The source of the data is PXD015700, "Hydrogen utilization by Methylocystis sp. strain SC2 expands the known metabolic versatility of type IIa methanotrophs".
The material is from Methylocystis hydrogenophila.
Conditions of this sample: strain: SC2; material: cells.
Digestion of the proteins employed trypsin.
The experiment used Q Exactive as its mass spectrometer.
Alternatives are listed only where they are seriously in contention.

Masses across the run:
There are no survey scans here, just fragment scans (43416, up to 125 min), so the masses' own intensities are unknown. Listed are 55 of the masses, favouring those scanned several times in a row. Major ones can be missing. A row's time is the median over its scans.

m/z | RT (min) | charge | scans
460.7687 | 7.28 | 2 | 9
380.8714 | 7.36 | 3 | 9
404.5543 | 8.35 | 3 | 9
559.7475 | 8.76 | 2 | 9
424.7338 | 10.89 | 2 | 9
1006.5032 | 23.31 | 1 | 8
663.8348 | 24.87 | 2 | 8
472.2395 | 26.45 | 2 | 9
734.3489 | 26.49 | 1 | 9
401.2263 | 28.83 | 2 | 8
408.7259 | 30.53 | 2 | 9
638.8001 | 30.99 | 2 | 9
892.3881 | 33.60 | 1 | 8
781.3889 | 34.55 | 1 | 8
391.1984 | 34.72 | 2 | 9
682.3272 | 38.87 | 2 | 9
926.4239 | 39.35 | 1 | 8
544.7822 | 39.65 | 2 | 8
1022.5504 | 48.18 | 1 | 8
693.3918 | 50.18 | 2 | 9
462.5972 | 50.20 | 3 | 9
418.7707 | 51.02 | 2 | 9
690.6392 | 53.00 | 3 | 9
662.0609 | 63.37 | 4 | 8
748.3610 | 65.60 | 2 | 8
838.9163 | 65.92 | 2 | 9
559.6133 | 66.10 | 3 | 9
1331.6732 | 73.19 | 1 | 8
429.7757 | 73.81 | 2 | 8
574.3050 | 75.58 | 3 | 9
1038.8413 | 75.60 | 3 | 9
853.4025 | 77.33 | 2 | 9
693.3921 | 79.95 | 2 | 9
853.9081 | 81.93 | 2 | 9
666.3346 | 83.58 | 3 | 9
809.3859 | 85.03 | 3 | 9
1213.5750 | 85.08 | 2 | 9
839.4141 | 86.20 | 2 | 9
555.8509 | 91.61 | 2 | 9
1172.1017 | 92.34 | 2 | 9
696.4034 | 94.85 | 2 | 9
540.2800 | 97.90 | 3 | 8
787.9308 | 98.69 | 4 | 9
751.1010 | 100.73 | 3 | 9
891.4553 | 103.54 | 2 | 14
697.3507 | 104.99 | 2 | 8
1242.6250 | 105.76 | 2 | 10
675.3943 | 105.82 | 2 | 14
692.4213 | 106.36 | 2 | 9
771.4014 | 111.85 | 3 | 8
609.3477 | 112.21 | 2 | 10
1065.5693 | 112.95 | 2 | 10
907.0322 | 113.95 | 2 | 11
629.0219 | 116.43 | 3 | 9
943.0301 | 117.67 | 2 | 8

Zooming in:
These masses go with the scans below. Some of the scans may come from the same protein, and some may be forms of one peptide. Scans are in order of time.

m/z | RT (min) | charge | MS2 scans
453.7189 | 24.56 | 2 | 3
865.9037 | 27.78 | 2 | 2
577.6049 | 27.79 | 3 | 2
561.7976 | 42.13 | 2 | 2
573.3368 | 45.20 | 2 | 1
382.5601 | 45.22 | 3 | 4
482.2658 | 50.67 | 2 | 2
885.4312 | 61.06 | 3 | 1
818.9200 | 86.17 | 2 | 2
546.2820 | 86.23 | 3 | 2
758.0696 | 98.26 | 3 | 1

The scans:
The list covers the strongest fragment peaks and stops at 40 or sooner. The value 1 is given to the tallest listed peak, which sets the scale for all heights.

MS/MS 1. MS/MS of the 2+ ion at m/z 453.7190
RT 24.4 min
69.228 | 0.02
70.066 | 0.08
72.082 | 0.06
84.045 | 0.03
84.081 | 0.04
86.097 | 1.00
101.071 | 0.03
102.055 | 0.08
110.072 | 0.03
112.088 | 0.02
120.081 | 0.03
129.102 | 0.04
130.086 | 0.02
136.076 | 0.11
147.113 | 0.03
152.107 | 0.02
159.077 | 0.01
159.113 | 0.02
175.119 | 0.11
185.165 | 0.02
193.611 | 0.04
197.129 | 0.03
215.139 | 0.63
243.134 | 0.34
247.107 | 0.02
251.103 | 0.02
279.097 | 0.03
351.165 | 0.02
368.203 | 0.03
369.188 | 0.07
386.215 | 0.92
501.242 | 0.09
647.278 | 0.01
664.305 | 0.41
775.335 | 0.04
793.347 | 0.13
Peptide candidates:
1. LEYDPNR [0.99]
Protein: Large ribosomal subunit protein uL2 (rplB, A0ABX6EJS1, Methylocystis rosea)
Explained peaks:
m/z 70.066: P immonium
m/z 84.045: E-H2O immonium
m/z 86.097: L/I immonium
m/z 102.055: E immonium
m/z 112.088: R-NH3 immonium
m/z 136.076: Y immonium
m/z 175.119: y1+
m/z 215.139: a2+
m/z 243.134: b2+
m/z 251.103: int(YD-CO)
m/z 279.097: int(YD)
m/z 368.203: y3-H2O+
m/z 369.188: y3-NH3+
m/z 386.215: y3+
m/z 501.242: y4+
m/z 647.278: y5-NH3+
m/z 664.305: y5+
m/z 775.335: y6-H2O+
m/z 793.347: y6+

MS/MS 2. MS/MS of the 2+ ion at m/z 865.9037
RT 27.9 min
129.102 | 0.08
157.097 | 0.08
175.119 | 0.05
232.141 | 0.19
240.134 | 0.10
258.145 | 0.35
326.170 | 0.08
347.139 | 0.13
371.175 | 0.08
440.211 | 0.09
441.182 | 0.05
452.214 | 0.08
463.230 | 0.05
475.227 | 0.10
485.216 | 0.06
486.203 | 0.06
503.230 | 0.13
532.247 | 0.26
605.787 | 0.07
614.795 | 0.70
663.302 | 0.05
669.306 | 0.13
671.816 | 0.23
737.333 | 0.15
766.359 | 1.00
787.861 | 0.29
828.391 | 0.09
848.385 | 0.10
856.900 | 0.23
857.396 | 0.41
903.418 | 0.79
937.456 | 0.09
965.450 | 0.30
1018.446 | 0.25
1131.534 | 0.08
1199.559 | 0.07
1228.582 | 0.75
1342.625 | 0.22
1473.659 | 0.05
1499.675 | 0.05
Peptide candidates:
1. GVTMNPIDHPHGGGEGR [0.99]
Protein: Large ribosomal subunit protein uL2 (rplB, A0ABX6EJS1, Methylocystis rosea)
Explained peaks:
m/z 129.102: a2+
m/z 157.097: b2+
m/z 175.119: y1+
m/z 232.141: y2+
m/z 240.134: b3-H2O+
m/z 258.145: b3+
m/z 326.170: int(PID)
m/z 347.139: int(TMN)
m/z 371.175: b4-H2O+
m/z 440.211: int(NPID)
m/z 452.214: y9++
m/z 463.230: int(PIDH)
m/z 475.227: y5+
m/z 485.216: b5-H2O+
m/z 486.203: b5-NH3+
m/z 503.230: b5+
m/z 532.247: y6+
m/z 605.787: y12-H2O++
m/z 614.795: y12++
m/z 663.302: y13-NH3++
m/z 669.306: y7+
m/z 671.816: y13++
m/z 737.333: y14++
m/z 766.359: y8+
m/z 787.861: y15++
m/z 828.391: b8+
m/z 856.900: precursor-H2O++
m/z 857.396: precursor-NH3++
m/z 903.418: y9+
m/z 937.456: a9+
m/z 965.450: b9+
m/z 1018.446: y10+
m/z 1131.534: y11+
m/z 1199.559: b11+
m/z 1228.582: y12+
m/z 1342.625: y13+
m/z 1473.659: y14+
m/z 1499.675: b15+

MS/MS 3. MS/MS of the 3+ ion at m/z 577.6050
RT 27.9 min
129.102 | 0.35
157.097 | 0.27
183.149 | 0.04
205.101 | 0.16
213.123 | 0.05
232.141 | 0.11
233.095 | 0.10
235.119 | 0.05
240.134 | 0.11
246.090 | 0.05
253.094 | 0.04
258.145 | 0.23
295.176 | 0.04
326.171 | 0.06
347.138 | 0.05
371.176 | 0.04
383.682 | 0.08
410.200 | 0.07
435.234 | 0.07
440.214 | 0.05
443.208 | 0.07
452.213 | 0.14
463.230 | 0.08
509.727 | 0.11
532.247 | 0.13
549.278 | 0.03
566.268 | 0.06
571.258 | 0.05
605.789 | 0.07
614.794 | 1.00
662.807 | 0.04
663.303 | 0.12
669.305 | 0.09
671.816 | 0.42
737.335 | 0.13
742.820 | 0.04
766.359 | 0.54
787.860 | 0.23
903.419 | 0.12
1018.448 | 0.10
Same neutral mass as scan 2, in a different charge state and at about the same time. The peaks in common include scan 2's y8+, y9+, y9++, y10+, y12++, y13++, y14++ and y15++.
Peptide candidates:
1. GVTMNPIDHPHGGGEGR [0.99]
Protein: Large ribosomal subunit protein uL2 (rplB, A0ABX6EJS1, Methylocystis rosea)
Explained peaks:
m/z 129.102: a2+
m/z 157.097: b2+
m/z 205.101: int(TM-CO)
m/z 232.141: y2+
m/z 233.095: int(TM)
m/z 235.119: int(HP)
m/z 240.134: b3-H2O+
m/z 246.090: int(MN)
m/z 253.094: int(DH)
m/z 258.145: b3+
m/z 326.171: int(PID)
m/z 347.138: int(TMN)
m/z 371.176: b4-H2O+
m/z 383.682: y8++
m/z 440.214: int(NPID)
m/z 443.208: y9-H2O++
m/z 452.213: y9++
m/z 463.230: int(PIDH)
m/z 509.727: y10++
m/z 532.247: y6+
m/z 566.268: y11++
m/z 605.789: y12-H2O++
m/z 614.794: y12++
m/z 662.807: y13-H2O++
m/z 663.303: y13-NH3++
m/z 669.305: y7+
m/z 671.816: y13++
m/z 737.335: y14++
m/z 766.359: y8+
m/z 787.860: y15++
m/z 903.419: y9+
m/z 1018.448: y10+

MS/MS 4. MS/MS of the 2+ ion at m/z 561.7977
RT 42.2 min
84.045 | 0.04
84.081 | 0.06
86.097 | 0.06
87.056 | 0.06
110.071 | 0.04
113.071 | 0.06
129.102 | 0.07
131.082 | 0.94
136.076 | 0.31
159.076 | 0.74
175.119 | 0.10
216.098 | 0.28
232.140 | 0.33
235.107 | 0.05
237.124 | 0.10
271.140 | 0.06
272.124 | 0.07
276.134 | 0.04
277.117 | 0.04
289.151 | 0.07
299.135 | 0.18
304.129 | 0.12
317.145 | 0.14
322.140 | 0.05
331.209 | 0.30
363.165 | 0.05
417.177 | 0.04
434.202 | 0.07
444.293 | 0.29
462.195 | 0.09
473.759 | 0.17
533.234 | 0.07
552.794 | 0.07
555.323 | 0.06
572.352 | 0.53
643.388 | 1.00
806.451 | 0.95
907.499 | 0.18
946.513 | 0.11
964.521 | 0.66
Peptide candidates:
1. SAGTYAQIVGR [0.99]
Protein: Large ribosomal subunit protein uL2 (rplB, A0ABX6EJS1, Methylocystis rosea)
Explained peaks:
m/z 84.045: Q-NH3 immonium
m/z 86.097: L/I immonium
m/z 131.082: a2+
m/z 136.076: Y immonium
m/z 159.076: b2+
m/z 175.119: y1+
m/z 216.098: b3+
m/z 232.140: y2+
m/z 235.107: int(YA)
m/z 289.151: a4+
m/z 299.135: b4-H2O+
m/z 304.129: int(GTY-H2O)
m/z 317.145: b4+
m/z 322.140: int(GTY)
m/z 331.209: y3+
m/z 363.165: int(YAQ)
m/z 444.293: y4+
m/z 462.195: b5-H2O+
m/z 473.759: y9-H2O++
m/z 533.234: b6-H2O+
m/z 552.794: precursor-H2O++
m/z 555.323: y5-NH3+
m/z 572.352: y5+
m/z 643.388: y6+
m/z 806.451: y7+
m/z 907.499: y8+
m/z 946.513: y9-H2O+
m/z 964.521: y9+

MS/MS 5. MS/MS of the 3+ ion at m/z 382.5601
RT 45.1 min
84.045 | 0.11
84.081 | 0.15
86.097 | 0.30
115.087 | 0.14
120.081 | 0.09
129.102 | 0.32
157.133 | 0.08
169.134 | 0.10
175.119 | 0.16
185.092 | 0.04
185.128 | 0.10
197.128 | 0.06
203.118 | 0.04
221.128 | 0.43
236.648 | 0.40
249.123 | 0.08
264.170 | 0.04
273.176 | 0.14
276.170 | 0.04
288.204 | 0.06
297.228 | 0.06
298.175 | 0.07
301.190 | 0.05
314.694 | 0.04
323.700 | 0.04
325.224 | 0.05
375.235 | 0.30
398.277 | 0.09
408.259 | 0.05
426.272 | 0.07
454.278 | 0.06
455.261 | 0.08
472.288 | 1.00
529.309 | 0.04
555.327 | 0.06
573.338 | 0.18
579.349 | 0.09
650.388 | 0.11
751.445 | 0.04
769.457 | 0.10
Peptide candidates:
1. TFKPVTPSLR [0.99]
Protein: Large ribosomal subunit protein uL2 (rplB, A0ABX6EJS1, Methylocystis rosea)
Explained peaks:
m/z 84.081: K-NH3 immonium
m/z 86.097: L/I immonium
m/z 120.081: F immonium
m/z 169.134: int(PV-CO)
m/z 175.119: y1+
m/z 185.092: int(PS)
m/z 197.128: int(PV)
m/z 221.128: a2+
m/z 236.648: y4++
m/z 249.123: b2+
m/z 276.170: int(FK)
m/z 288.204: y2+
m/z 298.175: int(PVT)
m/z 325.224: int(KPV)
m/z 375.235: y3+
m/z 426.272: int(KPVT)
m/z 454.278: y4-H2O+
m/z 455.261: y4-NH3+
m/z 472.288: y4+
m/z 555.327: b5-H2O+
m/z 573.338: b5+
m/z 751.445: y7-H2O+
m/z 769.457: y7+

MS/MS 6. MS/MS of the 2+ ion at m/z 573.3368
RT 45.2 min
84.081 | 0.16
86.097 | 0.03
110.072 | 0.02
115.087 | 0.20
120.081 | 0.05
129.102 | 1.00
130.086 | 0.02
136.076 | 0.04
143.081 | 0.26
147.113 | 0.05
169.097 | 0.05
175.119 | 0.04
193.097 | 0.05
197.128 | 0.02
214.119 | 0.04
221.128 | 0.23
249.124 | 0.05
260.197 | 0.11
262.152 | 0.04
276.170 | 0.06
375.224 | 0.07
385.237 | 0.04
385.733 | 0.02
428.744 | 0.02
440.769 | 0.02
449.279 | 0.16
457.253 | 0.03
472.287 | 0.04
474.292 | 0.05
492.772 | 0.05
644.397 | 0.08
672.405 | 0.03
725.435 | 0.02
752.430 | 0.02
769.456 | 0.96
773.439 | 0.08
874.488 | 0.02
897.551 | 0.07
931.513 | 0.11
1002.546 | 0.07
The same neutral mass as scan 5, at another charge and at about the same time. The peaks in common include scan 5's b2+, y1+, y4+ and y7+.
Peptide candidates:
1. TFKPVTPSLR [0.99]
Protein: Large ribosomal subunit protein uL2 (rplB, A0ABX6EJS1, Methylocystis rosea)
Explained peaks:
m/z 84.081: K-NH3 immonium
m/z 86.097: L/I immonium
m/z 120.081: F immonium
m/z 175.119: y1+
m/z 221.128: a2+
m/z 249.124: b2+
m/z 440.769: y8-NH3++
m/z 449.279: y8++
m/z 472.287: y4+
m/z 672.405: y6+
m/z 752.430: y7-NH3+
m/z 769.456: y7+
m/z 897.551: y8+
Probable second peptide in the scan: AAAGTEAVVDLK, 2+, precursor 572.81. Ions: b2+ 143.081, y1+ 147.113, b3+ 214.119, y2+ 260.197, y3+ 375.224, y4+ 474.292, y6+ 644.397, y7+ 773.439, y8+ 874.488, y9+ 931.513, y10+ 1002.546

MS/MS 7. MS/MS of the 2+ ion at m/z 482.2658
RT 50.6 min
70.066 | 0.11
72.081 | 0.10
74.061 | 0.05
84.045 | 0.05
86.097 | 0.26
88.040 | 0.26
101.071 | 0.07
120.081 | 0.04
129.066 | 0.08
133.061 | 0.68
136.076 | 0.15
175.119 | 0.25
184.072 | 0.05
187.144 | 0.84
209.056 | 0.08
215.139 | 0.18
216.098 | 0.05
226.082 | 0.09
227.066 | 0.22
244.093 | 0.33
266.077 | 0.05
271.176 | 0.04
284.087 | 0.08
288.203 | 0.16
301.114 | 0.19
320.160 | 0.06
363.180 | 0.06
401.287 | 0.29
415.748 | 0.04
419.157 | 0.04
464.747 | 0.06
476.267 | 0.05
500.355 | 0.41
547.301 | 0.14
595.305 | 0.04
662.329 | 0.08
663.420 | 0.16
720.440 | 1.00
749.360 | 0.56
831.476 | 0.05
Peptide candidates:
1. DQGYVILR [0.50]
2. DQGYVIIR [0.50]
Protein: a variant or close relative of Large ribosomal subunit protein uL2 (rplB, A0ABX6EJS1, Methylocystis rosea)
Explained peaks, assuming the first:
m/z 72.081: V immonium
m/z 84.045: Q-NH3 immonium
m/z 86.097: L/I immonium
m/z 88.040: a1+
m/z 101.071: Q immonium
m/z 136.076: Y immonium
m/z 175.119: y1+
m/z 216.098: a2+
m/z 226.082: b2-H2O+
m/z 227.066: b2-NH3+
m/z 244.093: b2+
m/z 271.176: y2-NH3+
m/z 284.087: b3-NH3+
m/z 288.203: y2+
m/z 301.114: b3+
m/z 320.160: int(GYV)
m/z 401.287: y3+
m/z 500.355: y4+
m/z 663.420: y5+
m/z 720.440: y6+
m/z 831.476: y7-NH3+

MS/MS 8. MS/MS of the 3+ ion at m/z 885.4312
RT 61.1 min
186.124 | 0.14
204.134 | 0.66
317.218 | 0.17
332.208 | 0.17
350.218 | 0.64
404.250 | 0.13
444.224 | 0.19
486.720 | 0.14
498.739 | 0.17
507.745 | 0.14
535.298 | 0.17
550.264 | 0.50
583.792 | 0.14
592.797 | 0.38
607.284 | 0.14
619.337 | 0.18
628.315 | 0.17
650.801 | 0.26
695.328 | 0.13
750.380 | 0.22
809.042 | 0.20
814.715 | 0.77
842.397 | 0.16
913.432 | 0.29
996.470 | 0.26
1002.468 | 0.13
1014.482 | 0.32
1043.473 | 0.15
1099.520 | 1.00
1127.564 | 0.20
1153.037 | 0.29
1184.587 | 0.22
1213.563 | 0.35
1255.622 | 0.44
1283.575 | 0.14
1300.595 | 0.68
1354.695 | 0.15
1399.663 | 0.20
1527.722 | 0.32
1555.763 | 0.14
Peptide candidates:
1. LVHGQC[Carbamidomethyl]FATIGAVSNPDHMNTSIGK [0.50]
2. LVHGQC[Carbamidomethyl]FATLGAVSNPDHMNTSIGK [0.50]
Protein: Large ribosomal subunit protein uL2 (rplB, A0ABX6EJS1, Methylocystis rosea)
Explained peaks, assuming the first:
m/z 186.124: y2-H2O+
m/z 204.134: y2+
m/z 317.218: y3+
m/z 332.208: b3-H2O+
m/z 350.218: b3+
m/z 404.250: y4+
m/z 444.224: y8++
m/z 498.739: b9-H2O++
m/z 507.745: b9++
m/z 535.298: b5+
m/z 550.264: y10++
m/z 583.792: b11-H2O++
m/z 592.797: b11++
m/z 607.284: y11++
m/z 619.337: y6+
m/z 628.315: b12++
m/z 650.801: y12++
m/z 695.328: b6+
m/z 750.380: y7+
m/z 814.715: y23+++
m/z 842.397: b7+
m/z 913.432: b8+
m/z 996.470: b9-H2O+
m/z 1002.468: y9+
m/z 1014.482: b9+
m/z 1099.520: y10+
m/z 1127.564: b10+
m/z 1153.037: y22++
m/z 1184.587: b11+
m/z 1213.563: y11+
m/z 1255.622: b12+
m/z 1283.575: y12-NH3+
m/z 1300.595: y12+
m/z 1354.695: b13+
m/z 1399.663: y13+
m/z 1527.722: y15+
m/z 1555.763: b15+

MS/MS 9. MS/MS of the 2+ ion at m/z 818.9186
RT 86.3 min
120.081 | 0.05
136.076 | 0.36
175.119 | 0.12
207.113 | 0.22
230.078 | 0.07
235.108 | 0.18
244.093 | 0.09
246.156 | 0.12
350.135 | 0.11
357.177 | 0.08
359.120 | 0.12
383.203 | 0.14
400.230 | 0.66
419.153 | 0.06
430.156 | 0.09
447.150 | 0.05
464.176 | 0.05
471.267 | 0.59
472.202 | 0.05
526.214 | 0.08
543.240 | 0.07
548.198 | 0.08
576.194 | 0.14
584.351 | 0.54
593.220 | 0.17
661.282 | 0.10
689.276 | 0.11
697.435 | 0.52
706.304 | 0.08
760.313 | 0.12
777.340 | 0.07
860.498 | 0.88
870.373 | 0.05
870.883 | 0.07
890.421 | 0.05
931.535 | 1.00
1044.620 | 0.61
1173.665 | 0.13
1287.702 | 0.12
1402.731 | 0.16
Peptide candidates:
1. YADNELAYILAPQR [0.99]
Protein: Large ribosomal subunit protein uL2 (rplB, A0ABX6EJS1, Methylocystis rosea)
Explained peaks:
m/z 136.076: Y immonium
m/z 175.119: y1+
m/z 207.113: a2+
m/z 230.078: int(DN)
m/z 235.108: b2+
m/z 244.093: int(NE)
m/z 350.135: b3+
m/z 357.177: int(NEL)
m/z 359.120: int(DNE)
m/z 383.203: y3-NH3+
m/z 400.230: y3+
m/z 430.156: int(ADNE)
m/z 447.150: b4-NH3+
m/z 464.176: b4+
m/z 471.267: y4+
m/z 472.202: int(DNEL)
m/z 576.194: b5-NH3+
m/z 584.351: y5+
m/z 593.220: b5+
m/z 689.276: b6-NH3+
m/z 697.435: y6+
m/z 706.304: b6+
m/z 760.313: b7-NH3+
m/z 777.340: b7+
m/z 860.498: y7+
m/z 931.535: y8+
m/z 1044.620: y9+
m/z 1173.665: y10+
m/z 1287.702: y11+
m/z 1402.731: y12+

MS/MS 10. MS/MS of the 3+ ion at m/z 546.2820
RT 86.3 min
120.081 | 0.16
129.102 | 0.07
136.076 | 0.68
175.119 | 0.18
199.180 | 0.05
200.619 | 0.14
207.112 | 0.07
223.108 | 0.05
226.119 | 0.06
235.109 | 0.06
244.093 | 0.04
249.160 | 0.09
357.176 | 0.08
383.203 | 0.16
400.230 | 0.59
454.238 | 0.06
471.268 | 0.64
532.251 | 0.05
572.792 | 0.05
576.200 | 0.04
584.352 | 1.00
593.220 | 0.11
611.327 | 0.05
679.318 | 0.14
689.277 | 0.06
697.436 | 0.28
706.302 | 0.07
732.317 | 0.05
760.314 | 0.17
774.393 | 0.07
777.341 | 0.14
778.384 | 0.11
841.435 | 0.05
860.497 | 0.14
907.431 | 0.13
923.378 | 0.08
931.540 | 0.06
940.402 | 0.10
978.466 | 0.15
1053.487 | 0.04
Same neutral mass as scan 9, at another charge and at about the same time. Shared peaks include that scan's b7+, y1+, y3+, y4+, y5+, y6+, y7+ and y8+.
Peptide candidates:
1. YADNELAYILAPQR [0.99]
Protein: Large ribosomal subunit protein uL2 (rplB, A0ABX6EJS1, Methylocystis rosea)
Explained peaks:
m/z 136.076: Y immonium
m/z 175.119: y1+
m/z 200.619: y3++
m/z 207.112: a2+
m/z 226.119: int(PQ)
m/z 235.109: b2+
m/z 244.093: int(NE)
m/z 357.176: int(NEL)
m/z 383.203: y3-NH3+
m/z 400.230: y3+
m/z 454.238: y4-NH3+
m/z 471.268: y4+
m/z 576.200: b5-NH3+
m/z 584.352: y5+
m/z 593.220: b5+
m/z 689.277: b6-NH3+
m/z 697.436: y6+
m/z 706.302: b6+
m/z 760.314: b7-NH3+
m/z 777.341: b7+
m/z 860.497: y7+
m/z 923.378: b8-NH3+
m/z 931.540: y8+
m/z 940.402: b8+
m/z 1053.487: b9+

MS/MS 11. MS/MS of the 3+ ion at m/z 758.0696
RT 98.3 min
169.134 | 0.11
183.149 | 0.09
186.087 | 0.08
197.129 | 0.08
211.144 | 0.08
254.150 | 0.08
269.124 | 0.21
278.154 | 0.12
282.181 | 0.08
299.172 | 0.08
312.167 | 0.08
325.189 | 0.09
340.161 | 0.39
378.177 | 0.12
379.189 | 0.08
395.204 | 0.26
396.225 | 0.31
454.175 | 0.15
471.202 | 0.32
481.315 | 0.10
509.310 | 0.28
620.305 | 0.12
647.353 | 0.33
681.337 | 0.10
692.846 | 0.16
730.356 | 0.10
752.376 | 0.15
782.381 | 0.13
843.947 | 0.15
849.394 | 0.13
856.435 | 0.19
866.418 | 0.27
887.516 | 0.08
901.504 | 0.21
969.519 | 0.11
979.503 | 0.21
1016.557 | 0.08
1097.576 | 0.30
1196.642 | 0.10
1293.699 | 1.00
Peptide candidates:
1. PGNAMPIANIPVGAIVHNVEMK [0.99]
Protein: Large ribosomal subunit protein uL2 (rplB, A0ABX6EJS1, Methylocystis rosea)
Explained peaks:
m/z 169.134: int(PV-CO)
m/z 183.149: int(PI-CO)
m/z 186.087: int(NA)
m/z 197.129: int(PV)
m/z 211.144: int(PI)
m/z 254.150: int(PVG)
m/z 269.124: b3+
m/z 278.154: y2+
m/z 282.181: int(PIA)
m/z 299.172: int(IAN)
m/z 312.167: a4+
m/z 325.189: int(NIP)
m/z 340.161: b4+
m/z 379.189: y6++
m/z 396.225: int(PIAN)
m/z 454.175: b5-NH3+
m/z 471.202: b5+
m/z 509.310: int(PIANI)
m/z 620.305: y5+
m/z 647.353: y12++
m/z 681.337: b7+
m/z 752.376: b8+
m/z 849.394: b9-NH3+
m/z 856.435: y7+
m/z 866.418: b9+
m/z 901.504: y17++
m/z 969.519: y8+
m/z 979.503: b10+
m/z 1097.576: y10+
m/z 1196.642: y11+
m/z 1293.699: y12+

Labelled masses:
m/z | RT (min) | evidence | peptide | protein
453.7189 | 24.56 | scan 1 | LEYDPNR | rplB
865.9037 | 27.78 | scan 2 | GVTMNPIDHPHGGGEGR | rplB
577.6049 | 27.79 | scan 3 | GVTMNPIDHPHGGGEGR | rplB
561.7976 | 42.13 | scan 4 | SAGTYAQIVGR | rplB
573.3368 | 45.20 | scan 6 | TFKPVTPSLR | rplB
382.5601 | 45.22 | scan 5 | TFKPVTPSLR | rplB
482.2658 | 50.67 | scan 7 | DQGYVILR (I or L uncertain) | a variant or close relative of rplB
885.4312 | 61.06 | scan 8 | LVHGQC[Carbamidomethyl]FATIGAVSNPDHMNTSIGK (I or L uncertain) | rplB
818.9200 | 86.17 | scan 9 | YADNELAYILAPQR | rplB
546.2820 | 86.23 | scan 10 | YADNELAYILAPQR | rplB
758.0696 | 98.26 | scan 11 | PGNAMPIANIPVGAIVHNVEMK | rplB

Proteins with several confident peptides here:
- Scans 1, 2, 3, 4, 5, 6, 7, 8, 9, 10 and 11: 8 peptides of Large ribosomal subunit protein uL2 (rplB, A0ABX6EJS1, Methylocystis rosea) or of its close relatives.